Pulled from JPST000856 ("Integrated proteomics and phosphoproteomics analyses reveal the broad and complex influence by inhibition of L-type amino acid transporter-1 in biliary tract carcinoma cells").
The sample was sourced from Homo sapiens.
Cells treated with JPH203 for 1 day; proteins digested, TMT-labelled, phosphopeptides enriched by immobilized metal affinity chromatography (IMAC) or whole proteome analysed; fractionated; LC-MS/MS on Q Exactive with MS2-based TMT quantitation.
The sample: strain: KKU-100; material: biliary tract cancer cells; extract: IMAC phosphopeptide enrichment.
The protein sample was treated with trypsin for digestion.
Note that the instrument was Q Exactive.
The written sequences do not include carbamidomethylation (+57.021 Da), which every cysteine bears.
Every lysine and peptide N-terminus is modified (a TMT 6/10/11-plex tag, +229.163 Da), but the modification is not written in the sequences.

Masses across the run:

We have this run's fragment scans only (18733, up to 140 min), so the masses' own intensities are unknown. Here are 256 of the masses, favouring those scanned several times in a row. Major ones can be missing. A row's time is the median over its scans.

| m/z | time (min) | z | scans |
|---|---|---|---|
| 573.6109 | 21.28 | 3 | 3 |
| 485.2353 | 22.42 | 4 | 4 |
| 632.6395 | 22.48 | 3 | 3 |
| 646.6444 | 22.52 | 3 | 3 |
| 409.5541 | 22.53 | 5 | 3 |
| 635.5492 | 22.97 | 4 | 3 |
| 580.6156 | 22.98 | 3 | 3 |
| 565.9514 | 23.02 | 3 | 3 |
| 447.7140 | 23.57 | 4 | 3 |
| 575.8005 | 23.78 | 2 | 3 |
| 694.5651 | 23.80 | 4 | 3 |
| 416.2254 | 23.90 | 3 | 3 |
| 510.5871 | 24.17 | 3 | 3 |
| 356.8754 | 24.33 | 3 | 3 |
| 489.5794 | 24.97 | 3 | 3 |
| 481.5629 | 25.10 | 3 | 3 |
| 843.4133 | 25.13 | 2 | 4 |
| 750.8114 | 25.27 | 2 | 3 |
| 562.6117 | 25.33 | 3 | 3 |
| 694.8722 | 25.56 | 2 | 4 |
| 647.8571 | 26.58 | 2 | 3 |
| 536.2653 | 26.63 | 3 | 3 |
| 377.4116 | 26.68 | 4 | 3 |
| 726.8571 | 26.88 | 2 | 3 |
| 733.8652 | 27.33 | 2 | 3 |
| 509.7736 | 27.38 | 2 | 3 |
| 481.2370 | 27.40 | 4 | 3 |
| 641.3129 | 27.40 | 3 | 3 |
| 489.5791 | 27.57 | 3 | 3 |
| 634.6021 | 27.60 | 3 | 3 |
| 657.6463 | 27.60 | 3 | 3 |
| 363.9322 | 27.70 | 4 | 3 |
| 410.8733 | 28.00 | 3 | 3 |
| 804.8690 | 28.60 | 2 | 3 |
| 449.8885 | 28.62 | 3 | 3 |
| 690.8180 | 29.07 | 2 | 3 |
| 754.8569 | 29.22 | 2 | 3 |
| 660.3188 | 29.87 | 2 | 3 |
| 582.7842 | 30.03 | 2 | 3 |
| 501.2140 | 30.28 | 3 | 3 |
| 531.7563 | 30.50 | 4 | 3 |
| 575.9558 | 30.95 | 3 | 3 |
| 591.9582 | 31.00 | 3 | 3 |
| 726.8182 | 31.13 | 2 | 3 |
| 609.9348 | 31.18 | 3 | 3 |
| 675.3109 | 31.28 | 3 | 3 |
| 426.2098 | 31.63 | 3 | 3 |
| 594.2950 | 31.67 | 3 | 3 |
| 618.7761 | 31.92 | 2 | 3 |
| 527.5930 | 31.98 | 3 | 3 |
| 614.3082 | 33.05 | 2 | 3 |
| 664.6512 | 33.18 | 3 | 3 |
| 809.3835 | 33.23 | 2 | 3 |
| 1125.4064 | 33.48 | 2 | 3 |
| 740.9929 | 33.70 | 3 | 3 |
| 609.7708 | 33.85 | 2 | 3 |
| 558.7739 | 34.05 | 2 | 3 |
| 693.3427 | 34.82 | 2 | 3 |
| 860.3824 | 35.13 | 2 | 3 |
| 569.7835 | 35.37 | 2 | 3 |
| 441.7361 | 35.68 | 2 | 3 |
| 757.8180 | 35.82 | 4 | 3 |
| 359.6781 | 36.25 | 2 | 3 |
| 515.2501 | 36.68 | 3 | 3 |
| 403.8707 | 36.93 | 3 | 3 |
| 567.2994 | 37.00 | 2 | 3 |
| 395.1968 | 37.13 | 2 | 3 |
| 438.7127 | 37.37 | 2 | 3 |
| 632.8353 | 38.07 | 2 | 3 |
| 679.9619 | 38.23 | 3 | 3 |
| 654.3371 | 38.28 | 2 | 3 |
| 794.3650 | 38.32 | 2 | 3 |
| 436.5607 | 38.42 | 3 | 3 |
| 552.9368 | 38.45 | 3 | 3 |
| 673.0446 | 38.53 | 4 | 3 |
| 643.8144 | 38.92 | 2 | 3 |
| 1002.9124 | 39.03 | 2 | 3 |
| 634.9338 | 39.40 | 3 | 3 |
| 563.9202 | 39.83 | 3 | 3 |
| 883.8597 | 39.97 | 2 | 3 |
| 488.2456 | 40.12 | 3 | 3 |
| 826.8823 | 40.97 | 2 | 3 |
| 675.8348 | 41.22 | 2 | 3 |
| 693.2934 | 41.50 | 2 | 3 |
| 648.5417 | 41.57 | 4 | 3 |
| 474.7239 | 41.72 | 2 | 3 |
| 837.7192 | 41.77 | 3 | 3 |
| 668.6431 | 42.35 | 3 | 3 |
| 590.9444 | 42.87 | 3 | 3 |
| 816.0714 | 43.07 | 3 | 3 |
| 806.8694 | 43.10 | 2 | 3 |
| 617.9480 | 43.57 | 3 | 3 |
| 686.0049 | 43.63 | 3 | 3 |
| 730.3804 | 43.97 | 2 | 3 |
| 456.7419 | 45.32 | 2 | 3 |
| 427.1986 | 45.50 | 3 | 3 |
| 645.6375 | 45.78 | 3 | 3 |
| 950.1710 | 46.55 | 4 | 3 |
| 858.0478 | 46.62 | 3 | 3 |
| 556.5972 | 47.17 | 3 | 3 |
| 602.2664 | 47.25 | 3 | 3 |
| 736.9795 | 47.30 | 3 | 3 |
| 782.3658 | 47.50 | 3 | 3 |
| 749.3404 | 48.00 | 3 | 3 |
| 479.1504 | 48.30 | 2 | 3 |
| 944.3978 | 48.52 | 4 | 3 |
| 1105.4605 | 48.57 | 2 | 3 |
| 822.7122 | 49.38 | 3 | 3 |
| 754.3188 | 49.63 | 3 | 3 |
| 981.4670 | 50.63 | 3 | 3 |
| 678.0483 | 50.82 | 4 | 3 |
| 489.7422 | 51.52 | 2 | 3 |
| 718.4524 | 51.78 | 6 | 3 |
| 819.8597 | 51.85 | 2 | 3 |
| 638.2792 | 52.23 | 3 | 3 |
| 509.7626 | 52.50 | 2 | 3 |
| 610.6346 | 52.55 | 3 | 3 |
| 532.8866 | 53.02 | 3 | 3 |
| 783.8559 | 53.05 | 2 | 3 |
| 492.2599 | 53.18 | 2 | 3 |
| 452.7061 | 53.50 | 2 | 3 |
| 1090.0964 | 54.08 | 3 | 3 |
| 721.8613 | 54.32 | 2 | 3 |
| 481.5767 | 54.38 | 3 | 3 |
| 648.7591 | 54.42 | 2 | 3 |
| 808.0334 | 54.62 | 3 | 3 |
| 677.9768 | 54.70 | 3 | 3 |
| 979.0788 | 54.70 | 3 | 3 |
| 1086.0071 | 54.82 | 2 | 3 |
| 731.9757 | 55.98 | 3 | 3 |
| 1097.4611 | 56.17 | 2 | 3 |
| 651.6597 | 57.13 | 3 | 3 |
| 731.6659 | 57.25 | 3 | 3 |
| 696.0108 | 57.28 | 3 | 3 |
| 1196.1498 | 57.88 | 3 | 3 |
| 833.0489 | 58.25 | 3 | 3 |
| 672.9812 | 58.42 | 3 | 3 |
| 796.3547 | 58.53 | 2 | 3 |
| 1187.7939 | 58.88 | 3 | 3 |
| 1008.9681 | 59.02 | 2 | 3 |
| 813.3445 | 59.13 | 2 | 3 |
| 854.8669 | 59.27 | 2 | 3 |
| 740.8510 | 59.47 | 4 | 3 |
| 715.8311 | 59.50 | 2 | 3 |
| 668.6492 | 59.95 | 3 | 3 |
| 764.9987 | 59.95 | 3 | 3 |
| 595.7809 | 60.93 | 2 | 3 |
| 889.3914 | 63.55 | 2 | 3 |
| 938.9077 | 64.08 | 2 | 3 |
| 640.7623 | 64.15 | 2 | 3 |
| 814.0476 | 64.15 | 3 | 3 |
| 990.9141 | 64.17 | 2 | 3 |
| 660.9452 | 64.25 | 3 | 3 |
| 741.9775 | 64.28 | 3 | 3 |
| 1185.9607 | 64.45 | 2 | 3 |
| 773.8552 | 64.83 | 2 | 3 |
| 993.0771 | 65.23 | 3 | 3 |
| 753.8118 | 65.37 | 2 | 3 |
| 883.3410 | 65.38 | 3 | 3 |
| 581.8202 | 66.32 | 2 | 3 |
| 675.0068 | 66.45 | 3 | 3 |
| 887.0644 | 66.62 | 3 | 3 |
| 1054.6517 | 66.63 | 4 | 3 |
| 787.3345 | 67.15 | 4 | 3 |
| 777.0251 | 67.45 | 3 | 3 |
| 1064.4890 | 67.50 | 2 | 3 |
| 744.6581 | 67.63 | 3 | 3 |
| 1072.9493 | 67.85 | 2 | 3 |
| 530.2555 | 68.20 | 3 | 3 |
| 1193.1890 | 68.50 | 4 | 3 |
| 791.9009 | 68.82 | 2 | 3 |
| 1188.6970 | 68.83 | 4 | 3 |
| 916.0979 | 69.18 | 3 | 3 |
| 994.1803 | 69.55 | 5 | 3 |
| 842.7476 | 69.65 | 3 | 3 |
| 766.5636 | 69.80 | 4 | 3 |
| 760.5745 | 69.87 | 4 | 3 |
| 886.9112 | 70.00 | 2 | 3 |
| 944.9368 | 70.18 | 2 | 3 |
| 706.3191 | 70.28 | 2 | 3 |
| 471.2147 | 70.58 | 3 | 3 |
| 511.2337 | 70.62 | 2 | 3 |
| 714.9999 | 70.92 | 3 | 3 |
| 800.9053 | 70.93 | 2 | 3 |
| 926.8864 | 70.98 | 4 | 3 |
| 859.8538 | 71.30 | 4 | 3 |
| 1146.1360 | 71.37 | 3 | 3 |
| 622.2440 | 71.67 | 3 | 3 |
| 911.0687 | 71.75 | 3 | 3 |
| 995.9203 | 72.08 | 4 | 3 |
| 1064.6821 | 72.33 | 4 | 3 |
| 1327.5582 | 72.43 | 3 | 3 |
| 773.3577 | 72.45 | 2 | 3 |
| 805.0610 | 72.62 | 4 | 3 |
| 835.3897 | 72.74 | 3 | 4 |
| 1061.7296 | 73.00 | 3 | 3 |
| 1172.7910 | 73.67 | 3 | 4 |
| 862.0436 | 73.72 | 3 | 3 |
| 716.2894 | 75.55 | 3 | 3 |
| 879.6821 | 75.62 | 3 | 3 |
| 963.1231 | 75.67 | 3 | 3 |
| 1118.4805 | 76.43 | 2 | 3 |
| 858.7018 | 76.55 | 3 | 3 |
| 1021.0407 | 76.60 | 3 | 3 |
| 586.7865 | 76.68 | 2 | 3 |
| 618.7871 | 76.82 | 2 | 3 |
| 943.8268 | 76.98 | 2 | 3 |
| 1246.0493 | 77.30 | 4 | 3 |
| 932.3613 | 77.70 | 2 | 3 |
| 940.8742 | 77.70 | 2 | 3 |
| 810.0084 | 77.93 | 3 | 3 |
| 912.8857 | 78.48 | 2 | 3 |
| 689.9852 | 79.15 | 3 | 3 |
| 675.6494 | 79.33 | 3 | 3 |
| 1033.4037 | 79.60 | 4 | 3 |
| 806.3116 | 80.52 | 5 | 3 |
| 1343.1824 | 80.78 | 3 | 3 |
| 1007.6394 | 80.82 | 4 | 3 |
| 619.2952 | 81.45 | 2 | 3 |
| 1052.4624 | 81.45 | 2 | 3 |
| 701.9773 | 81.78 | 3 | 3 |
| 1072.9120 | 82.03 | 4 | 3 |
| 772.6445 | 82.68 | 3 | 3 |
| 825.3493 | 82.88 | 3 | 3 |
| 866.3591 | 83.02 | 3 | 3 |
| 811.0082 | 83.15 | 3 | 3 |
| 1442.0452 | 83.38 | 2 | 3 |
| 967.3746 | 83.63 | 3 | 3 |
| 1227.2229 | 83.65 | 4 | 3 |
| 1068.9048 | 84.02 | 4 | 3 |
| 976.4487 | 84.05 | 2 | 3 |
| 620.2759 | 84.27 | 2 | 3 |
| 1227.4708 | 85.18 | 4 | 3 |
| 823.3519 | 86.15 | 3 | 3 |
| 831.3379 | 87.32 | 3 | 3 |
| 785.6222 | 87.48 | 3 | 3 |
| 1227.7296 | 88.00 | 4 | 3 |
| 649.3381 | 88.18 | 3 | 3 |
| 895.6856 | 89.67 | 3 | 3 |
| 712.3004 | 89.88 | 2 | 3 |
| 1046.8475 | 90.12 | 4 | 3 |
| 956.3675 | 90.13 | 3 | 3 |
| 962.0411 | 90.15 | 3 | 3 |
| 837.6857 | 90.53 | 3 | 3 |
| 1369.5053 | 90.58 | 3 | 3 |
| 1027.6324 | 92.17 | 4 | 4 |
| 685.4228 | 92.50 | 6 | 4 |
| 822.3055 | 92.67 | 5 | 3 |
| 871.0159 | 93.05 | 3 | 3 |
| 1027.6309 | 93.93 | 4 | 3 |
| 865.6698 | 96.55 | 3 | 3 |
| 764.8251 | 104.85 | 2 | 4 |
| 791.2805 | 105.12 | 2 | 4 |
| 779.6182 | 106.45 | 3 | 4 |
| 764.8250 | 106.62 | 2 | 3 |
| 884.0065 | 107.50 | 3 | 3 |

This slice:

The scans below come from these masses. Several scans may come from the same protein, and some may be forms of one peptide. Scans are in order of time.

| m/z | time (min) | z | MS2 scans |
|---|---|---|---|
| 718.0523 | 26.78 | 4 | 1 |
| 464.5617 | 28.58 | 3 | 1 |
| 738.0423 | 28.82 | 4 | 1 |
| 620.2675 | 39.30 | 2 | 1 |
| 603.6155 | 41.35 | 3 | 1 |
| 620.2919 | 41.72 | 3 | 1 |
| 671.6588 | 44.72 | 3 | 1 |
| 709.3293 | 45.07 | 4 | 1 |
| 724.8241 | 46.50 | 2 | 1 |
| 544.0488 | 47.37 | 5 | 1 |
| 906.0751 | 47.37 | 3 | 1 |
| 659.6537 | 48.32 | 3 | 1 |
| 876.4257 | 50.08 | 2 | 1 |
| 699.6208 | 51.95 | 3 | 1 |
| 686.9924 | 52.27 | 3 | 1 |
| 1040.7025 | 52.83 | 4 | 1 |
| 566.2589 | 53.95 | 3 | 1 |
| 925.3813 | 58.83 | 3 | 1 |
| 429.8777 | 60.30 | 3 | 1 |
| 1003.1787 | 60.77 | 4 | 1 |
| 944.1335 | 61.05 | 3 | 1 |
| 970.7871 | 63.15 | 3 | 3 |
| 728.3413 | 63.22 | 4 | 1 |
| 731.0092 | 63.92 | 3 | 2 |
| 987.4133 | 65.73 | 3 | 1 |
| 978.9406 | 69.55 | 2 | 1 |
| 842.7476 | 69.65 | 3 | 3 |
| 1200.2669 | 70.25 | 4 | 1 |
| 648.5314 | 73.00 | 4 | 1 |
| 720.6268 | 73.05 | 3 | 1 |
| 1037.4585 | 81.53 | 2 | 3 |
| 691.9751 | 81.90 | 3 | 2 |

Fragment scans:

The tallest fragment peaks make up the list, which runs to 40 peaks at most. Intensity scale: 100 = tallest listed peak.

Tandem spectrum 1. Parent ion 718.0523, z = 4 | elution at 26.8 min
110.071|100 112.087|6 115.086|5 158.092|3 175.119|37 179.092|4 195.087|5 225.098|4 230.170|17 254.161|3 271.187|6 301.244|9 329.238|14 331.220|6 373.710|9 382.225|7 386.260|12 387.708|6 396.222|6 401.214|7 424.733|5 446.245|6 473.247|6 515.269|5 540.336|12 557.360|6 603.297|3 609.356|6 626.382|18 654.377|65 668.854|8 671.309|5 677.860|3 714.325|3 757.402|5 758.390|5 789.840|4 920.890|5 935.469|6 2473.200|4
Candidates:
#1 VGPGNHGTEGSGGERHS(+79.97)DTDS(+79.97)DRR, probability 25%
#2 VGPGNHGTEGSGGERHSDT(+79.97)DS(+79.97)DRR, probability 20%
#3 VGPGNHGTEGS(+79.97)GGERHSDTDS(+79.97)DRR, probability 20%
#4 VGPGNHGT(+79.97)EGSGGERHSDTDS(+79.97)DRR, probability 15%
Same sequence; the site is what is uncertain.
Protein: Translocation protein SEC62 (SEC62, Q99442), if the peptide is right
Fragment matches for the leading candidate: 110.071 H immonium, 654.377 b5, 175.119 y1, 626.382 a5, 230.170 cleaved tag, 329.238 b1, 540.336 b4, 386.260 b2, 301.244 a1, 396.222 b6++, 331.220 y2, 387.708 b6-NH3++, 112.087 R-NH3 immonium, 446.245 y3, 515.269 y4-H3PO4, 195.087 internal-HG, 424.733 b7++, 603.297 b11-NH3++, 158.092 y1-NH3

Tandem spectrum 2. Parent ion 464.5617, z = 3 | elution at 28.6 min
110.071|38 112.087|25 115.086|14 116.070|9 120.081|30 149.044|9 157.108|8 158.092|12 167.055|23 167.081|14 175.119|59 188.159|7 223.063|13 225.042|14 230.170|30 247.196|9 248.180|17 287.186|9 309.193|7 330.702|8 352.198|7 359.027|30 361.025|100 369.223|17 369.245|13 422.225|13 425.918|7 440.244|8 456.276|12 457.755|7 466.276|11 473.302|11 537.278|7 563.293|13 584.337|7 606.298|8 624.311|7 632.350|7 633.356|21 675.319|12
Candidates:
#1 RSQS(+79.97)SSQFR, probability 70%
#2 RSQSS(+79.97)SQFR, probability 15%
Same sequence; the site is what is uncertain.
Protein: Serine/threonine-protein phosphatase 2A 56 kDa regulatory subunit epsilon isoform (PPP2R5E, Q16537)
Fragment matches for the leading candidate: 175.119 y1, 120.081 F immonium, 230.170 cleaved tag, 112.087 R-NH3 immonium, 456.276 b2-NH3, 158.092 y1-NH3, 473.302 b2, 606.298 y5-H2O, 157.108 y1-H2O, 624.311 y5, 537.278 y4, 584.337 b3-NH3

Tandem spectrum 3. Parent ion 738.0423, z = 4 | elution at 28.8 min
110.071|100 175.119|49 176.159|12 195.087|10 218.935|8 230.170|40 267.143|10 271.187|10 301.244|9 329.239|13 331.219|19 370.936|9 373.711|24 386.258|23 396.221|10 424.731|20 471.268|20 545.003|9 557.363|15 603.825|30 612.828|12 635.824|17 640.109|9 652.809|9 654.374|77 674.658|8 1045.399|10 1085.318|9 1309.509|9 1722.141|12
Candidates:
#1 VGPGNHGTEGS(+79.97)GGERHS(+79.97)DT(+79.97)DSDRR, probability 20%
#2 VGPGNHGT(+79.97)EGSGGERHS(+79.97)DT(+79.97)DSDRR, probability 15%
#3 VGPGNHGT(+79.97)EGS(+79.97)GGERHS(+79.97)DTDSDRR, probability 15%
#4 VGPGNHGT(+79.97)EGS(+79.97)GGERHSDT(+79.97)DSDRR, probability 10%
Same sequence; the site is what is uncertain.
Protein: Translocation protein SEC62 (SEC62, Q99442), if the peptide is right
Fragment matches for the leading candidate: 110.071 H immonium, 654.374 b5, 175.119 y1, 230.170 cleaved tag, 386.258 b2, 424.731 b7++, 331.219 y2, 329.239 b1, 267.143 y4++, 396.221 b6++, 195.087 internal-HG, 301.244 a1

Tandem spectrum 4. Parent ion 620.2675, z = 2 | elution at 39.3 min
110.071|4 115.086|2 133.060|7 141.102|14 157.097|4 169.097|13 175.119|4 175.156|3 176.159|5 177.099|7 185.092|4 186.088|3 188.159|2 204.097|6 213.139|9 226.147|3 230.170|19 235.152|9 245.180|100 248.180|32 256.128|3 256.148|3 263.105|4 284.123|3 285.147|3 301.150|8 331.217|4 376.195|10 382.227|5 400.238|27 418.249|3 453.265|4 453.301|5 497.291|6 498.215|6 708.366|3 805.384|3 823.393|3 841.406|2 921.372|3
Candidates:
#1 TS(+79.97)PPCSPAN, probability 90%
#2 TSPPCS(+79.97)PAN, probability 10%
Same sequence; the site is what is uncertain.
Protein: Choline-phosphate cytidylyltransferase A (PCYT1A, P49585)
Fragment matches for the leading candidate: 400.238 b2-H3PO4, 230.170 cleaved tag, 301.150 y3, 133.060 y1, 497.291 b3-H3PO4, 498.215 b2, 204.097 y2, 331.217 b1, 186.088 y2-H2O, 256.128 internal-SPA, 921.372 b6-H2O, 284.123 y3-NH3, 841.406 b6-H3PO4

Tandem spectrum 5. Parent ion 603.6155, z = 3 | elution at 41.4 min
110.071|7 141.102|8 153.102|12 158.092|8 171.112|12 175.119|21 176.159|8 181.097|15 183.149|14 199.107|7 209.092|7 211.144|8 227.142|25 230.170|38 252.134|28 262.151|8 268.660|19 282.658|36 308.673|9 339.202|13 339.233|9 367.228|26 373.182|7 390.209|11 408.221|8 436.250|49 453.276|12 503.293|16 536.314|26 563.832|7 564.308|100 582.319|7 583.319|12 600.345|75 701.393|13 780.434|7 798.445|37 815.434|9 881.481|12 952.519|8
Candidates:
#1 HS(+79.97)QPAT(+79.97)PTPLQSR, probability 99%
Protein: PDZ and LIM domain protein 7 (PDLIM7, Q9NR12)
Fragment matches: 564.308 b3-H3PO4, 600.345 y5, 436.250 b2-H3PO4, 230.170 cleaved tag, 798.445 y7, 282.658 b3-H3PO4++, 367.228 b1, 175.119 y1, 503.293 y4, 181.097 internal-PT-H2O, 183.149 internal-PL-CO, 701.393 y6, 339.202 internal-PLQ, 583.319 y5-NH3, 171.112 internal-PT-CO, 881.481 y8-H3PO4, 390.209 y3, 339.233 a1, 952.519 y9-H3PO4, 158.092 y1-NH3, 262.151 y2, 211.144 internal-PL, 110.071 H immonium, 199.107 internal-PT, 373.182 y3-NH3, 780.434 y7-H2O

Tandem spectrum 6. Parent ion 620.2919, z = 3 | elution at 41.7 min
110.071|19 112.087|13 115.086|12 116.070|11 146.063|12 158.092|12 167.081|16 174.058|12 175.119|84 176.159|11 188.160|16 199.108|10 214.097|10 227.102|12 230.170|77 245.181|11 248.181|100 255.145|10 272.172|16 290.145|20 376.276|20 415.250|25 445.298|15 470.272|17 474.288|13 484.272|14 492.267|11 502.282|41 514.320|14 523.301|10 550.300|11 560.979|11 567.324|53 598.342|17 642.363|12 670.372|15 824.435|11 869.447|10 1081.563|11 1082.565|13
Candidates:
#1 GQSPAGDGS(+79.97)PEPPTPR, probability 90%
Protein: Nucleolar protein 6 (NOL6, Q9H6R4)
Fragment matches: 175.119 y1, 230.170 cleaved tag, 567.324 y5, 502.282 b3, 415.250 b2, 470.272 y4, 272.172 y2, 670.372 b5, 484.272 b3-H2O, 474.288 a3, 112.087 R-NH3 immonium, 158.092 y1-NH3, 550.300 y5-NH3, 255.145 y2-NH3

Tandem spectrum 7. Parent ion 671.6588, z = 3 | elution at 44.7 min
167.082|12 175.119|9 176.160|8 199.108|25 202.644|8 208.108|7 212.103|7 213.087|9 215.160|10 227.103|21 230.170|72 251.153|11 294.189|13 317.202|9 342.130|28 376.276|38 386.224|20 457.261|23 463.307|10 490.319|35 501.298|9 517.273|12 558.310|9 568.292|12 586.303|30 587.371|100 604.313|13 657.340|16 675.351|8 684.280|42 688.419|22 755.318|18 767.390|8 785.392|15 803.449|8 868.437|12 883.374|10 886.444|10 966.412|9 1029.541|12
Candidates:
#1 SS(+79.97)AEAQTPEDTPNK, probability 98%
Protein: Trans-Golgi network integral membrane protein 2 (TGOLN2, O43493)
Fragment matches: 587.371 y3, 230.170 cleaved tag, 684.280 b4, 376.276 y1, 490.319 y2, 586.303 b4-H3PO4, 342.130 internal-PED, 199.108 internal-TP, 457.261 b3-H3PO4, 688.419 y4, 227.103 internal-PE, 386.224 b2-H3PO4, 755.318 b5, 657.340 b5-H3PO4, 785.392 b6-H3PO4, 294.189 y3++, 1029.541 y7, 883.374 b6, 886.444 b7-H3PO4, 317.202 b1, 966.412 b7-H2O, 803.449 y5, 212.103 internal-PN

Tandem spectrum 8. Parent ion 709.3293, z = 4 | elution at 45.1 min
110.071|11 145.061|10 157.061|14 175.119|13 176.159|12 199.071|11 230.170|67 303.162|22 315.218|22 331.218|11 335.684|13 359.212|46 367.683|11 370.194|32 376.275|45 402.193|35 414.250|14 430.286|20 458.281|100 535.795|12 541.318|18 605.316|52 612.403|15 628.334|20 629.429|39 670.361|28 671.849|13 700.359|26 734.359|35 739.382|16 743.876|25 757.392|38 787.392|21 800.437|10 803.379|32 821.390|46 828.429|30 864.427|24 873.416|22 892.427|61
Candidates:
#1 EVM(+15.99)ESAVGNSSGSGQNEES(+79.97)PRK picked at isotope +1, probability 98%
Protein: F-box only protein 28 (FBXO28, Q9NVF7)
Fragment matches: 458.281 b2, 230.170 cleaved tag, 892.427 b6, 605.316 b3, 359.212 b1, 821.390 b5, 376.275 y1, 629.429 y3, 757.392 b5-CH4SO, 734.359 b4, 803.379 b5-H2O, 828.429 b6-CH4SO, 670.361 b4-CH4SO, 700.359 y11-H3PO4++, 743.876 y12-H3PO4++, 864.427 a6, 315.218 y3++, 787.392 y13-H3PO4++, 628.334 y9-H3PO4++, 430.286 a2, 541.318 b3-CH4SO, 612.403 y3-NH3, 414.250 y5-H3PO4++, 671.849 y10-H3PO4++, 535.795 y7-H3PO4++, 331.218 a1, 145.061 internal-SG

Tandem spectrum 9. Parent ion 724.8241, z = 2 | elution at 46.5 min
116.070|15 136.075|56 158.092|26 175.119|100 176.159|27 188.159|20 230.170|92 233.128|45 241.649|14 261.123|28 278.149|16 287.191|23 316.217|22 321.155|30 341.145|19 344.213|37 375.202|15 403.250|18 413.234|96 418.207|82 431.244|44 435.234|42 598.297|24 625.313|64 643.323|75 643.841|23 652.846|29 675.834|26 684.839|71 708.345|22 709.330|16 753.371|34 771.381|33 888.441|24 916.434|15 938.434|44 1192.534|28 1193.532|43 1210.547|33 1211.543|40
Candidates:
#1 GGS(+79.97)PDQYPYR, probability 99%
Protein: Partitioning defective 3 homolog B (PARD3B, Q8TEW8)
Fragment matches: 175.119 y1, 413.234 b3-H3PO4, 230.170 cleaved tag, 418.207 y3-NH3, 625.313 b5-H3PO4, 136.075 Y immonium, 233.128 internal-YP-CO, 938.434 y7, 435.234 y3, 344.213 b2, 753.371 b6-H3PO4, 321.155 y2-NH3, 261.123 internal-YP, 675.834 precursor-H3PO4++, 158.092 y1-NH3, 598.297 y4, 287.191 b1, 316.217 a2, 341.145 internal-PDQ, 709.330 y5-NH3, 916.434 b7-H3PO4

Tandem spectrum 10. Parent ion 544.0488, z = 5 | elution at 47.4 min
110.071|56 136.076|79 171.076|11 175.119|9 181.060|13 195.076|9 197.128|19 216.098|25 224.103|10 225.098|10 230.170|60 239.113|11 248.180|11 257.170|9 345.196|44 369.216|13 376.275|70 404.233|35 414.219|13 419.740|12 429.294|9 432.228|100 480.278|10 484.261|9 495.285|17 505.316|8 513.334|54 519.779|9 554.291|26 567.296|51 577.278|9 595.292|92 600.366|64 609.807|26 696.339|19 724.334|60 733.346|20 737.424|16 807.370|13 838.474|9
Candidates:
#1 DSYETSQLDDQS(+79.97)AETHSHK, probability 90%
Protein: Osteopontin (SPP1, P10451)
Fragment matches: 432.228 b2, 595.292 b3, 136.076 Y immonium, 376.275 y1, 600.366 y3, 230.170 cleaved tag, 724.334 b4, 110.071 H immonium, 513.334 y2, 567.296 a3, 345.196 b1, 404.233 a2, 554.291 y8-H3PO4++, 216.098 internal-SQ, 733.346 y11-H3PO4++, 696.339 a4, 737.424 y4, 807.370 b5-H2O, 414.219 b2-H2O, 369.216 y4++, 419.740 y5++, 239.113 internal-TH, 225.098 internal-HS, 519.779 y7++, 257.170 y2++, 838.474 y5, 577.278 b3-H2O, 484.261 y6++

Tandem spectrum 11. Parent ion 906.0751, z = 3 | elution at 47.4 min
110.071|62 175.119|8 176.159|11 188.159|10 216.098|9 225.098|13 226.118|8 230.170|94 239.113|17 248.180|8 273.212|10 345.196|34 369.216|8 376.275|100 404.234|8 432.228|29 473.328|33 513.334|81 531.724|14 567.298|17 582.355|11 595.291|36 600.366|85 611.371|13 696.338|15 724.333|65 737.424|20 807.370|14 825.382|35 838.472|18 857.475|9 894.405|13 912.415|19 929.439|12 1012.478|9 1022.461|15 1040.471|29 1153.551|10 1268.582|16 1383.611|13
The same neutral mass as scan 10, at another charge and at about the same time. Shared peaks include that scan's b3, b4, y1, y2, y3, y4, y4++ and y5.
Candidates:
#1 DSYETSQLDDQS(+79.97)AETHSHK, probability 98%
Protein: Osteopontin (SPP1, P10451)
Fragment matches: 376.275 y1, 230.170 cleaved tag, 600.366 y3, 513.334 y2, 724.333 b4, 110.071 H immonium, 595.291 b3, 825.382 b5, 345.196 b1, 1040.471 b7, 432.228 b2, 737.424 y4, 912.415 b6, 838.472 y5, 239.113 internal-TH, 567.298 a3, 1268.582 b9, 1022.461 b7-H2O, 696.338 a4, 807.370 b5-H2O, 1383.611 b10, 225.098 internal-HS, 894.405 b6-H2O, 582.355 y3-H2O, 1153.551 b8, 216.098 internal-SQ, 1012.478 y16-H3PO4++, 404.234 a2, 369.216 y4++

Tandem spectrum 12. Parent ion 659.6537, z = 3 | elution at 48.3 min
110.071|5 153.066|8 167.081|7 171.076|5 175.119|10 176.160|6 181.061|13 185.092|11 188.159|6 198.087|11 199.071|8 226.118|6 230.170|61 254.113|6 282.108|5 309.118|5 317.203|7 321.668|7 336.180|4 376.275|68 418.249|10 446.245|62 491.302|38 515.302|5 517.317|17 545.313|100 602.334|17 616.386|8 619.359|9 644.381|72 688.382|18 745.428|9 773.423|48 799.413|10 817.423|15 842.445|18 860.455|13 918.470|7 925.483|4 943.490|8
Candidates:
#1 SEVVESTTES(+79.97)QDK, probability 95%
Protein: Telomere-associated protein RIF1 (RIF1, Q5UIP0)
Fragment matches: 545.313 b3, 644.381 b4, 376.275 y1, 446.245 b2, 230.170 cleaved tag, 773.423 b5, 491.302 y2, 842.445 b6-H2O, 688.382 y4-H3PO4, 517.317 a3, 602.334 y3-NH3, 817.423 y5-H3PO4, 860.455 b6, 418.249 a2, 619.359 y3, 745.428 a5, 616.386 a4, 943.490 b7-H2O, 918.470 y6-H3PO4, 317.203 b1

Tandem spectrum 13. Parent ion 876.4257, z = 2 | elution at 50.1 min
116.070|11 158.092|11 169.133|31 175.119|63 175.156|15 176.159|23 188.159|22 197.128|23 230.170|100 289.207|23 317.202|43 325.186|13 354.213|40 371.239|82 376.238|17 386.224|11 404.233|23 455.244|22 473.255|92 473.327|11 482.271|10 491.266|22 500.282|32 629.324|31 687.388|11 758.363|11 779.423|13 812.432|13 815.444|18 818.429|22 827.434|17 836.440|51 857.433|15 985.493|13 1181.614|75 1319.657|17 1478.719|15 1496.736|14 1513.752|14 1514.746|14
Candidates:
#1 SSS(+79.97)PVQVEEEPVR, probability 99%
Protein: Phosphatase and actin regulator 4 (PHACTR4, Q8IZ21)
Fragment matches: 230.170 cleaved tag, 473.255 b3-H3PO4, 371.239 y3, 1181.614 y10, 175.119 y1, 317.202 b1, 354.213 y3-NH3, 500.282 y4, 169.133 internal-PV-CO, 629.324 y5, 289.207 a1, 404.233 b2, 197.128 internal-PV, 827.434 precursor-H3PO4++, 376.238 a2, 857.433 y7, 325.186 internal-PVQ, 985.493 y8, 386.224 b2-H2O, 158.092 y1-NH3, 758.363 y6, 482.271 y4-H2O

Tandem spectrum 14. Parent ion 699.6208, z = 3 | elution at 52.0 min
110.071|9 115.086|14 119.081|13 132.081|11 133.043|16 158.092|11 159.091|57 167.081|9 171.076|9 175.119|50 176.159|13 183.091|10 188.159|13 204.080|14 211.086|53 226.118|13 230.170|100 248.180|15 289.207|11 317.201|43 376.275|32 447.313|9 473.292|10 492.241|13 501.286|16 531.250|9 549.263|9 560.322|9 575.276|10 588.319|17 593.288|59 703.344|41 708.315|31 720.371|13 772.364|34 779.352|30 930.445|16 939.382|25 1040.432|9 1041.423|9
Candidates:
#1 SPSSDS(+79.97)WTCADTSTER picked at isotope +1, probability 95%
Protein: ADP-ribosylation factor GTPase-activating protein 1 (ARFGAP1, Q8N6T3)
Fragment matches: 230.170 cleaved tag, 593.288 y5, 159.091 W immonium, 175.119 y1, 317.201 b1, 703.344 b5, 772.364 b6-H3PO4, 708.315 y6, 779.352 y7, 939.382 y8, 588.319 b4, 501.286 b3, 133.043 C(cam) immonium, 492.241 y4, 289.207 a1, 158.092 y1-NH3, 473.292 a3, 575.276 y5-H2O, 560.322 a4, 1040.432 y9

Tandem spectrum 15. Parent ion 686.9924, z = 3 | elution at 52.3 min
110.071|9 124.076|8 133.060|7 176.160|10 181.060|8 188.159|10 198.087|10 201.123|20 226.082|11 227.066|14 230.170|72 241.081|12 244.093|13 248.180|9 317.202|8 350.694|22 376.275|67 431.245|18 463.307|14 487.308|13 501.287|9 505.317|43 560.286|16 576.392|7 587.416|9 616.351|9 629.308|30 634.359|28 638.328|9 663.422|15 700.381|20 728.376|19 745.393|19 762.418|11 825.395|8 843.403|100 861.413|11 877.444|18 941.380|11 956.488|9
Candidates:
#1 SNES(+79.97)VDIQDQEEK, probability 99%
Protein: Telomere-associated protein RIF1 (RIF1, Q5UIP0)
Fragment matches: 843.403 b6-H3PO4, 230.170 cleaved tag, 376.275 y1, 505.317 y2, 629.308 b4-H3PO4, 634.359 y3, 728.376 b5-H3PO4, 745.393 y4-NH3, 431.245 b2, 877.444 y5, 560.286 b3, 487.308 y2-H2O, 244.093 internal-NE, 226.082 internal-NE-H2O, 941.380 b6, 762.418 y4, 616.351 y3-H2O, 956.488 b7-H3PO4, 317.202 b1

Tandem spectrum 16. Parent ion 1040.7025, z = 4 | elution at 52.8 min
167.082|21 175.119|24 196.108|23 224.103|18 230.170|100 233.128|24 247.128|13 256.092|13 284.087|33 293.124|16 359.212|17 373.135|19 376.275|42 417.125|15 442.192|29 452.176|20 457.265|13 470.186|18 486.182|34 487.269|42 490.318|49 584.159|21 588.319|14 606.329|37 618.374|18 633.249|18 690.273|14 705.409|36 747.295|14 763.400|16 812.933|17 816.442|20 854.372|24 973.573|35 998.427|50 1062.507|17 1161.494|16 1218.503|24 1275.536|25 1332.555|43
Candidates:
#1 EQPEM(+15.99)EDANS(+79.97)EKS(+79.97)INEEN(+0.98)GEVSEDQSQNK picked at isotope +1, probability 20%
#2 EQPEM(+15.99)EDANS(+79.97)EKSINEENGEVS(+79.97)EDQSQNK picked at isotope +2, probability 10%
#3 EQPEM(+15.99)EDANSEKS(+79.97)INEENGEVS(+79.97)EDQSQNK picked at isotope +2, probability 10%
#4 EQPEM(+15.99)EDANS(+79.97)EKS(+79.97)INEENGEVSEDQSQNK picked at isotope +2, probability 5%
Protein: Serine/threonine-protein kinase PRP4 homolog (PRP4K, Q13523), if the peptide is right
Fragment matches for the leading candidate: 230.170 cleaved tag, 490.318 y2, 376.275 y1, 487.269 b2, 705.409 y4, 816.442 y5-NH3, 373.135 internal-NEE, 618.374 y3, 359.212 b1

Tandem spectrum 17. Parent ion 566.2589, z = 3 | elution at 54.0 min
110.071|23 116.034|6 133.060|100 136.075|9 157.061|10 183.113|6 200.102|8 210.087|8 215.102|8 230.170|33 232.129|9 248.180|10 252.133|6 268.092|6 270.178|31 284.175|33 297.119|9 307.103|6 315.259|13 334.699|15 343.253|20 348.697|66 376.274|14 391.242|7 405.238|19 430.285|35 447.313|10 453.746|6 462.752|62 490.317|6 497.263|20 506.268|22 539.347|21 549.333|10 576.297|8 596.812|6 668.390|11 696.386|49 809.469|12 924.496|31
Candidates:
#1 ISHELDSAS(+79.97)SEVN, probability 55%
#2 ISHELDS(+79.97)ASSEVN, probability 35%
#3 ISHELDSASS(+79.97)EVN, probability 10%
Same sequence; the site is what is uncertain.
Protein: Osteopontin (SPP1, P10451)
Fragment matches for the leading candidate: 133.060 y1, 348.697 b4++, 462.752 b6++, 696.386 b4, 430.285 b2, 230.170 cleaved tag, 284.175 b3++, 924.496 b6, 110.071 H immonium, 506.268 b7++, 539.347 a3, 497.263 b7-H2O++, 343.253 b1, 405.238 b5++, 315.259 a1, 809.469 b5, 668.390 a4, 549.333 b3-H2O, 232.129 y2, 576.297 b9-H3PO4++, 215.102 y2-NH3, 116.034 y1-NH3, 453.746 b6-H2O++

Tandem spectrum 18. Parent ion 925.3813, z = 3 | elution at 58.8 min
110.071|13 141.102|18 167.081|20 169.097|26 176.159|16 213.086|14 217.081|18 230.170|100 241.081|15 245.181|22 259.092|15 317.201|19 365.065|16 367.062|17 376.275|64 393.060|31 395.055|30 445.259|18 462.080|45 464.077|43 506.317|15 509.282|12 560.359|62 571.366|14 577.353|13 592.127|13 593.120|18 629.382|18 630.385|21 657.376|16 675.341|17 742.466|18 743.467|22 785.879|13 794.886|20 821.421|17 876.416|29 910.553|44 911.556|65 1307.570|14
Candidates:
#1 YLAEDSNM(+15.99)SVPSEPS(+79.97)S(+79.97)PQSSTR, probability 20%
#2 YLAEDS(+79.97)NM(+15.99)SVPSEPSS(+79.97)PQSSTR, probability 10%
#3 YLAEDS(+79.97)NM(+15.99)SVPS(+79.97)EPSSPQSSTR, probability 5%
#4 YLAEDS(+79.97)NM(+15.99)S(+79.97)VPSEPSSPQSSTR, probability 5%
Same sequence; the site is what is uncertain.
Protein: Serine/threonine-protein kinase PRP4 homolog (PRP4K, Q13523), if the peptide is right
Fragment matches for the leading candidate: 230.170 cleaved tag, 821.421 b5, 675.341 y6, 506.317 b2, 577.353 b3

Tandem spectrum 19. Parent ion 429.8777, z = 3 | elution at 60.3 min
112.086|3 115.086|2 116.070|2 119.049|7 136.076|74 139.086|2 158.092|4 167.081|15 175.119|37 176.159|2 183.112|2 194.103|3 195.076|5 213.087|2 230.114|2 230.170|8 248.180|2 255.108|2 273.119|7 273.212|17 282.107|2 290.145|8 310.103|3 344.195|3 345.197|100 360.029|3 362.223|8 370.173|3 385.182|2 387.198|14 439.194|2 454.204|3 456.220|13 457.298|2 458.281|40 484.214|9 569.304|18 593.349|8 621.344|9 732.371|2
Candidates:
#1 DIYLS(+79.97)PDR, probability 99%
Protein: U2 small nuclear ribonucleoprotein auxiliary factor 35 kDa subunit-related protein 2 (ZRSR2, Q15696)
Fragment matches: 345.197 b1, 136.076 Y immonium, 458.281 b2, 175.119 y1, 569.304 y5-H3PO4, 387.198 y3, 456.220 y4-H3PO4, 621.344 b3, 593.349 a3, 290.145 y2, 230.170 cleaved tag, 273.119 y2-NH3, 158.092 y1-NH3, 370.173 y3-NH3, 112.086 R-NH3 immonium, 194.103 y3++, 213.087 internal-PD, 732.371 y6-H3PO4

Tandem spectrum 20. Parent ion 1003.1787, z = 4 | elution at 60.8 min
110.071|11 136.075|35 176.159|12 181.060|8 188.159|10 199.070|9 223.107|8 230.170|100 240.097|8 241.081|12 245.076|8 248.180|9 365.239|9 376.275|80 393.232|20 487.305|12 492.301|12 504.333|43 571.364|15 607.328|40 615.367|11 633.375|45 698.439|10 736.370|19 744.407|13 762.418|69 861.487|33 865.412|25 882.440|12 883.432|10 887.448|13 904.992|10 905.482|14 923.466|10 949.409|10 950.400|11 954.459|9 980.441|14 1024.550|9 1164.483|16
Candidates: no confident match

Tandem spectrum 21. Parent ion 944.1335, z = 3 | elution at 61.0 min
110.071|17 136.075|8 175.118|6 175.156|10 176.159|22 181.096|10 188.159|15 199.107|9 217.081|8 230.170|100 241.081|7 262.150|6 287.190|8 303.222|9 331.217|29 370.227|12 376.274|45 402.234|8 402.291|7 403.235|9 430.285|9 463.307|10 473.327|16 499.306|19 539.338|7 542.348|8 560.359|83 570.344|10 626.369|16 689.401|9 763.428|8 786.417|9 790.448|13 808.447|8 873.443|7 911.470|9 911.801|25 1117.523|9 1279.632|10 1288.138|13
Candidates:
#1 TVS(+79.97)ASESEDRLVAEQETEPSK, probability 90%
#2 TVSAS(+79.97)ESEDRLVAEQETEPSK, probability 5%
Same sequence; the site is what is uncertain.
Protein: Cell cycle progression protein 1 (CCPG1, Q9ULG6)
Fragment matches for the leading candidate: 230.170 cleaved tag, 560.359 y3, 376.274 y1, 331.217 b1, 911.801 precursor-H3PO4+++ M+1, 499.306 b3-H3PO4, 790.448 y5, 463.307 y2, 570.344 b4-H3PO4, 303.222 a1, 911.470 precursor-H3PO4+++, 430.285 b2, 786.417 b6-H3PO4, 1117.523 b9-H3PO4, 689.401 y4, 542.348 y3-H2O, 217.081 internal-SE, 808.447 y12++, 873.443 b7-H3PO4, 402.291 a2

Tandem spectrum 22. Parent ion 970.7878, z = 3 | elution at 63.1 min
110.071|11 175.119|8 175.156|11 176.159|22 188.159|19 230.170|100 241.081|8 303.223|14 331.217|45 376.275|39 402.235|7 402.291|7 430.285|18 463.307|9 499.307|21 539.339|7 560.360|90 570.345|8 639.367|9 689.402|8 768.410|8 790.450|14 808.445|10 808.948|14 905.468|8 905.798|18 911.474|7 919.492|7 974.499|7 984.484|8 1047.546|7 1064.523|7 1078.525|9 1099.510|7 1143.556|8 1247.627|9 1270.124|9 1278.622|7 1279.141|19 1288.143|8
Candidates:
#1 TVS(+79.97)AS(+79.97)ESEDRLVAEQETEPSK, probability 50%
#2 TVS(+79.97)ASES(+79.97)EDRLVAEQETEPSK, probability 45%
Same sequence; the site is what is uncertain.
Protein: Cell cycle progression protein 1 (CCPG1, Q9ULG6)
Fragment matches for the leading candidate: 230.170 cleaved tag, 560.360 y3, 331.217 b1, 376.275 y1, 499.307 b3-H3PO4, 430.285 b2, 303.223 a1, 808.948 y12++ M+1, 790.450 y5, 808.445 y12++, 1247.627 y9, 463.307 y2, 689.402 y4, 570.345 b4-H3PO4, 402.291 a2, 919.492 y6, 1047.546 y7

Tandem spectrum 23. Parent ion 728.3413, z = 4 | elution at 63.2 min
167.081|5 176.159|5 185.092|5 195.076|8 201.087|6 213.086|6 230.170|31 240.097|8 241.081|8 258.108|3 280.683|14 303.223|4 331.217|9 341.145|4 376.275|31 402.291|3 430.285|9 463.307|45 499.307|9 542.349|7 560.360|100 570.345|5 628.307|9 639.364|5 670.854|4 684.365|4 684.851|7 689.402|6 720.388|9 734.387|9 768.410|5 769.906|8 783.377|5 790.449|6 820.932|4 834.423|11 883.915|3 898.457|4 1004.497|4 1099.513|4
Candidates:
#1 TVS(+79.97)AS(+79.97)ESEDRLVAEQETEPSK, probability 50%
#2 TVS(+79.97)ASES(+79.97)EDRLVAEQETEPSK, probability 45%
Same sequence; the site is what is uncertain.
Protein: Cell cycle progression protein 1 (CCPG1, Q9ULG6)
Fragment matches for the leading candidate: 560.360 y3, 463.307 y2, 376.275 y1, 230.170 cleaved tag, 280.683 y3++, 331.217 b1, 499.307 b3-H3PO4, 430.285 b2, 240.097 internal-EQ-H2O, 542.349 y3-H2O, 689.402 y4, 790.449 y5, 201.087 internal-AE, 167.081 internal-PS-H2O, 185.092 internal-PS, 783.377 b12-H3PO4++, 570.345 b4-H3PO4, 303.223 a1, 402.291 a2, 258.108 internal-EQ

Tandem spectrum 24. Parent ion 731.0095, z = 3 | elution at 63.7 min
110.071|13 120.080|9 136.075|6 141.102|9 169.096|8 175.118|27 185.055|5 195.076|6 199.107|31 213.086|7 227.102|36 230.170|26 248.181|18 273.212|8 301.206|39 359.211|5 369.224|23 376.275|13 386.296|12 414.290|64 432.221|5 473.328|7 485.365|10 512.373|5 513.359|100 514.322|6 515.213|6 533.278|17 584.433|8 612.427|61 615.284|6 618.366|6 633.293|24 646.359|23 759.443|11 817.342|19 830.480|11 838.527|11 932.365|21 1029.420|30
Candidates:
#1 ALVVPEPEPDS(+79.97)DSNQER, probability 85%
#2 ALVVPEPEPDSDS(+79.97)NQER, probability 10%
Same sequence; the site is what is uncertain.
Protein: E3 ubiquitin-protein ligase BRE1A (RNF20, Q5VTR2)
Fragment matches for the leading candidate: 513.359 b3, 414.290 b2, 612.427 b4, 301.206 b1, 227.102 internal-PE, 199.107 internal-PE-CO, 1029.420 y9-H3PO4, 175.118 y1, 230.170 cleaved tag, 633.293 y5, 932.365 y8-H3PO4, 817.342 y7-H3PO4, 386.296 a2, 838.527 b6, 485.365 a3, 584.433 a4, 273.212 a1, 213.086 internal-PD, 615.284 y5-H2O, 515.213 y9-H3PO4++, 432.221 y3

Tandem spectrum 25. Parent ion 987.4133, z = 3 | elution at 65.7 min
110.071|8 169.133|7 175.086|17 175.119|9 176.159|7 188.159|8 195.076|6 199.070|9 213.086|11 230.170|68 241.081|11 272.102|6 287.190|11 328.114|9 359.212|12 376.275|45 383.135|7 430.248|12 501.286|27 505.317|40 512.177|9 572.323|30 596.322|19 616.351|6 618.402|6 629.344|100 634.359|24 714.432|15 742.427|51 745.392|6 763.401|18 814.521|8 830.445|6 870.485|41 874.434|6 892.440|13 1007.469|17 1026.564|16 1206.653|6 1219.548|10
Candidates: unassigned

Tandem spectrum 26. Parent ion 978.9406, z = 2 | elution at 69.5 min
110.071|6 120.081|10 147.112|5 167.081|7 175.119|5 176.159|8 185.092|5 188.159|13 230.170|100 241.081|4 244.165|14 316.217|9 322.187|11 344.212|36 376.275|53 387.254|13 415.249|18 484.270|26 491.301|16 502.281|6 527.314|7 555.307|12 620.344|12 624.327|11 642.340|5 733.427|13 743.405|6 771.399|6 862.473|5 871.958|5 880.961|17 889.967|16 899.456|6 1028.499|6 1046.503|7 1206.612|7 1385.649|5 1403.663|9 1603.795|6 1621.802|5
Candidates:
#1 NAS(+79.97)AS(+79.97)FQELEDK, probability 99%
Protein: DnaJ homolog subfamily C member 2 (DNAJC2, Q99543)
Fragment matches: 230.170 cleaved tag, 376.275 y1, 344.212 b1, 484.270 b3-H3PO4, 415.249 b2, 491.301 y2, 733.427 y4, 387.254 a2, 620.344 y3, 555.307 b4-H3PO4, 120.081 F immonium, 316.217 a1, 1206.612 y8-H3PO4, 862.473 y5

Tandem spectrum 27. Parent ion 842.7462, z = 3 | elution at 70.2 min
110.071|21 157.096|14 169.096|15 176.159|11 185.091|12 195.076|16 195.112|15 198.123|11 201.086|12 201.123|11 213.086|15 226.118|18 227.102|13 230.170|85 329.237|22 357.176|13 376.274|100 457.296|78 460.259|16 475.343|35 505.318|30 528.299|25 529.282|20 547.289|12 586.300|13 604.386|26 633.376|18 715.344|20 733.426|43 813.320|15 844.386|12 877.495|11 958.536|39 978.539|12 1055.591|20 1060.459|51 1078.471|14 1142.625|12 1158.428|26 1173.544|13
Candidates:
#1 TES(+79.97)GEETDLISPPQEEVK, probability 98%
Protein: Trans-Golgi network integral membrane protein 2 (TGOLN2, O43493)
Fragment matches: 376.274 y1, 230.170 cleaved tag, 1060.459 b8-H3PO4, 733.426 y4, 958.536 y6, 475.343 y2, 1158.428 b8, 604.386 y3, 528.299 y7++, 715.344 b5-H3PO4, 529.282 b3-H3PO4, 1055.591 y7, 226.118 internal-PQ, 460.259 b2, 195.112 internal-PP, 813.320 b5, 157.096 internal-SP-CO, 1173.544 b9-H3PO4, 586.300 b4-H3PO4, 185.091 internal-SP, 844.386 b6-H3PO4, 1142.625 y8, 198.123 internal-PQ-CO, 201.123 internal-IS

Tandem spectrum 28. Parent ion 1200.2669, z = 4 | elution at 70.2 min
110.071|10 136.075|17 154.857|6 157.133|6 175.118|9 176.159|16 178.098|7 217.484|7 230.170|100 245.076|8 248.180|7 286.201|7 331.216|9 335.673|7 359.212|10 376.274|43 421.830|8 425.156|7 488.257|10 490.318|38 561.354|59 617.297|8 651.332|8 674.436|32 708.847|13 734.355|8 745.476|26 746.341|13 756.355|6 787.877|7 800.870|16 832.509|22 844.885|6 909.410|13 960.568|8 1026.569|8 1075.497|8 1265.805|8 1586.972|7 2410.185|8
Candidates:
#1 EEEEKES(+79.97)DSDSEGPIQYRDEEDEDES(+79.97)YQSALANK, probability 25%
#2 EEEEKES(+79.97)DSDS(+79.97)EGPIQYRDEEDEDESYQSALANK, probability 20%
#3 EEEEKES(+79.97)DS(+79.97)DSEGPIQYRDEEDEDESYQSALANK, probability 15%
#4 EEEEKES(+79.97)DSDSEGPIQY(+79.97)RDEEDEDESYQSALANK, probability 15%
Same sequence; the site is what is uncertain.
Protein: Phosphatase and actin regulator 4 (PHACTR4, Q8IZ21), if the peptide is right
Fragment matches for the leading candidate: 230.170 cleaved tag, 561.354 y3, 376.274 y1, 490.318 y2, 674.436 y4, 745.476 y5, 832.509 y6, 136.075 Y immonium, 746.341 b4, 708.847 b8-H3PO4++, 488.257 b2, 359.212 b1, 331.216 a1, 651.332 b7-H3PO4++, 245.076 internal-DE, 960.568 y7, 617.297 b3

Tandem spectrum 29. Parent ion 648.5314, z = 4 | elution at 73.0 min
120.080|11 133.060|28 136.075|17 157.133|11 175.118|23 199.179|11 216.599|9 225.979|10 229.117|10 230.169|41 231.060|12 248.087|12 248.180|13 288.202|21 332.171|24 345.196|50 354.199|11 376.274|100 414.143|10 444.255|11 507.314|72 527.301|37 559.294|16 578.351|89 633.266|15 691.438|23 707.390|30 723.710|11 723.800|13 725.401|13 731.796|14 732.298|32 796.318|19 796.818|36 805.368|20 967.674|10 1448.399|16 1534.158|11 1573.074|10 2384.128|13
Candidates: no confident match

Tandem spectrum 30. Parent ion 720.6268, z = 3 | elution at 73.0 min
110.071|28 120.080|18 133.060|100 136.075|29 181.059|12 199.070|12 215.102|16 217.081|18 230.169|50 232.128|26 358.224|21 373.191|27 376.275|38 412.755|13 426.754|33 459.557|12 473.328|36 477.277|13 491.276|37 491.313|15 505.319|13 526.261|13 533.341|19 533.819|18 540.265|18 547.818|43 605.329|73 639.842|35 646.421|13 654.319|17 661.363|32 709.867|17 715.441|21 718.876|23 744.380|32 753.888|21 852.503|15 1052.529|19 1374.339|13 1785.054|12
Candidates:
#1 FRIS(+79.97)HELDSAS(+79.97)S(+79.97)EVN, probability 40%
#2 FRIS(+79.97)HELDS(+79.97)ASS(+79.97)EVN, probability 30%
#3 FRIS(+79.97)HELDS(+79.97)AS(+79.97)SEVN, probability 25%
Same sequence; the site is what is uncertain.
Protein: Osteopontin (SPP1, P10451)
Fragment matches for the leading candidate: 133.060 y1, 605.329 b8-H3PO4++, 230.169 cleaved tag, 547.818 b7-H3PO4++, 491.276 b6-H3PO4++, 426.754 b5-H3PO4++, 110.071 H immonium, 232.128 y2, 715.441 b4-H3PO4, 358.224 b4-H3PO4++, 533.341 b2, 120.080 F immonium, 540.265 b6++, 654.319 b8++, 215.102 y2-NH3, 852.503 b5-H3PO4, 646.421 b3

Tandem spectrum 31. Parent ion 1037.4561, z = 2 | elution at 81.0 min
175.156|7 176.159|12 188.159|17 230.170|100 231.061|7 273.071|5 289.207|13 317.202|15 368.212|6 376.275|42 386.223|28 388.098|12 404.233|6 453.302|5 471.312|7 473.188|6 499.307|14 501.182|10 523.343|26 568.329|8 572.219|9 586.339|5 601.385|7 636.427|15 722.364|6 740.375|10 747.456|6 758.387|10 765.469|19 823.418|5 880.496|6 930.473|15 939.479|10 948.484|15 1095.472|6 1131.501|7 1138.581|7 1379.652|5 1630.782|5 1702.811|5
Candidates:
#1 SS(+79.97)LS(+79.97)GDEEDELFK, probability 98%
Protein: FK506-binding protein 15 (FKBP15, Q5T1M5)
Fragment matches: 230.170 cleaved tag, 376.275 y1, 386.223 b2-H3PO4, 523.343 y2, 765.469 y4, 317.202 b1, 636.427 y3, 499.307 b3-H3PO4, 289.207 a1, 1138.581 y7, 880.496 y5, 747.456 y4-H2O, 1379.652 y10-H3PO4

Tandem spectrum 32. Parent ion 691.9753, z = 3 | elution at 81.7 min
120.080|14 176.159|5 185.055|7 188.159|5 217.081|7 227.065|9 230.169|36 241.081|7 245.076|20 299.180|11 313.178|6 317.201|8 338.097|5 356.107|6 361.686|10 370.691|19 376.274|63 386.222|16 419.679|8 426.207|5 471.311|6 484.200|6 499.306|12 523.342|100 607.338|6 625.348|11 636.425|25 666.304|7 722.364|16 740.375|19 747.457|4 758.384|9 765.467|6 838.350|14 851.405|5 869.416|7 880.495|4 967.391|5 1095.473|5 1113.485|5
The same neutral mass as scan 31, in a different charge state. The peaks in common include that scan's b1, y1, y2, y3, y4 and y5.
Candidates:
#1 SS(+79.97)LS(+79.97)GDEEDELFK, probability 95%
Protein: FK506-binding protein 15 (FKBP15, Q5T1M5)
Fragment matches: 523.342 y2, 376.274 y1, 230.169 cleaved tag, 636.425 y3, 245.076 internal-DE, 386.222 b2-H3PO4, 838.350 b6-H3PO4, 120.080 F immonium, 499.306 b3-H3PO4, 227.065 internal-DE-H2O, 317.201 b1, 217.081 internal-DE-CO, 666.304 b4-H3PO4, 484.200 b2, 765.467 y4, 967.391 b7-H3PO4, 880.495 y5, 747.457 y4-H2O

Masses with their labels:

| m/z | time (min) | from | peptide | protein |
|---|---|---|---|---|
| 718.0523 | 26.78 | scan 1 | VGPGNHGTEGSGGERHS(+79.97)DTDS(+79.97)DRR (only a guess) | SEC62, if the peptide is right |
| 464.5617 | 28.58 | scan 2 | RSQS(+79.97)SSQFR (site uncertain) | PPP2R5E |
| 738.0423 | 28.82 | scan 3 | VGPGNHGTEGS(+79.97)GGERHS(+79.97)DT(+79.97)DSDRR (only a guess) | SEC62, if the peptide is right |
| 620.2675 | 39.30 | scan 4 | TS(+79.97)PPCSPAN (site uncertain) | PCYT1A |
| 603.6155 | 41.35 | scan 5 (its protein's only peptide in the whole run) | HS(+79.97)QPAT(+79.97)PTPLQSR | PDLIM7 (rests on one peptide) |
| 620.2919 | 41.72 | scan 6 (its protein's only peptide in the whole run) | GQSPAGDGS(+79.97)PEPPTPR | NOL6 (rests on one peptide) |
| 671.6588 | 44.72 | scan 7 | SS(+79.97)AEAQTPEDTPNK | TGOLN2 |
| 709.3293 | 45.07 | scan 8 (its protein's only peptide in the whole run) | EVM(+15.99)ESAVGNSSGSGQNEES(+79.97)PRK picked at isotope +1 | FBXO28 (rests on one peptide) |
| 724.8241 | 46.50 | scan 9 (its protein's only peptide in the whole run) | GGS(+79.97)PDQYPYR | PARD3B (rests on one peptide) |
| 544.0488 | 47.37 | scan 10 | DSYETSQLDDQS(+79.97)AETHSHK | SPP1 |
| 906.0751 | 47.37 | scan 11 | DSYETSQLDDQS(+79.97)AETHSHK | SPP1 |
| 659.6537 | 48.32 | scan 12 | SEVVESTTES(+79.97)QDK | RIF1 |
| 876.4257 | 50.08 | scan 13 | SSS(+79.97)PVQVEEEPVR | PHACTR4 |
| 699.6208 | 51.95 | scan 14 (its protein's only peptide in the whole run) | SPSSDS(+79.97)WTCADTSTER picked at isotope +1 | ARFGAP1 (rests on one peptide) |
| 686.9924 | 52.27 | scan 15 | SNES(+79.97)VDIQDQEEK | RIF1 |
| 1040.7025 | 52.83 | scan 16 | EQPEM(+15.99)EDANS(+79.97)EKS(+79.97)INEEN(+0.98)GEVSEDQSQNK picked at isotope +1 (only a guess) | PRP4K, if the peptide is right |
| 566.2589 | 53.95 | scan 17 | ISHELDSAS(+79.97)SEVN (site uncertain) | SPP1 |
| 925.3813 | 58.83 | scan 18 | YLAEDSNM(+15.99)SVPSEPS(+79.97)S(+79.97)PQSSTR (only a guess) | PRP4K, if the peptide is right |
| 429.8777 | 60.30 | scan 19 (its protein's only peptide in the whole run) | DIYLS(+79.97)PDR | ZRSR2 (rests on one peptide) |
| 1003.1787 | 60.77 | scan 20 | unknown | - |
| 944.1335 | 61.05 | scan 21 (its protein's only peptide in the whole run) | TVS(+79.97)ASESEDRLVAEQETEPSK (site uncertain) | CCPG1 (rests on one peptide) |
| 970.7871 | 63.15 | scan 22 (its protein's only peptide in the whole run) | TVS(+79.97)AS(+79.97)ESEDRLVAEQETEPSK (site uncertain) | CCPG1 (rests on one peptide) |
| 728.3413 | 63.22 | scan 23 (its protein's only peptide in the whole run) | TVS(+79.97)AS(+79.97)ESEDRLVAEQETEPSK (site uncertain) | CCPG1 (rests on one peptide) |
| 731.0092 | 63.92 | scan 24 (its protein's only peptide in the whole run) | ALVVPEPEPDS(+79.97)DSNQER (site uncertain) | RNF20 (rests on one peptide) |
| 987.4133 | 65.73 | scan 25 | unknown | - |
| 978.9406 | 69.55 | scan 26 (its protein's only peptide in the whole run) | NAS(+79.97)AS(+79.97)FQELEDK | DNAJC2 (rests on one peptide) |
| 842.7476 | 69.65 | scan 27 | TES(+79.97)GEETDLISPPQEEVK | TGOLN2 |
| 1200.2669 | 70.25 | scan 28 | EEEEKES(+79.97)DSDSEGPIQYRDEEDEDES(+79.97)YQSALANK (only a guess) | PHACTR4, if the peptide is right |
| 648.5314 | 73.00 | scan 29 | unknown | - |
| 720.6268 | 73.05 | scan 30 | FRIS(+79.97)HELDSAS(+79.97)S(+79.97)EVN (site uncertain) | SPP1 |
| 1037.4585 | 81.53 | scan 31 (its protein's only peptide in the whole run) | SS(+79.97)LS(+79.97)GDEEDELFK | FKBP15 (rests on one peptide) |
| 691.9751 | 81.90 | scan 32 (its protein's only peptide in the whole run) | SS(+79.97)LS(+79.97)GDEEDELFK | FKBP15 (rests on one peptide) |

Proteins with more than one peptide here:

- Scans 7 and 27: 2 peptides of Trans-Golgi network integral membrane protein 2 (TGOLN2, O43493). These scans cover residues 70-83 and 296-313 of its 437 residues.
- Scans 10, 11, 17 and 30: 3 peptides of Osteopontin (SPP1, P10451). These scans cover residues 223-241 and 300-314 of its 314 residues.
- Scans 12 and 15: 2 peptides of Telomere-associated protein RIF1 (RIF1, Q5UIP0). These scans cover residues 1422-1434 and 1576-1588 of its 2472 residues.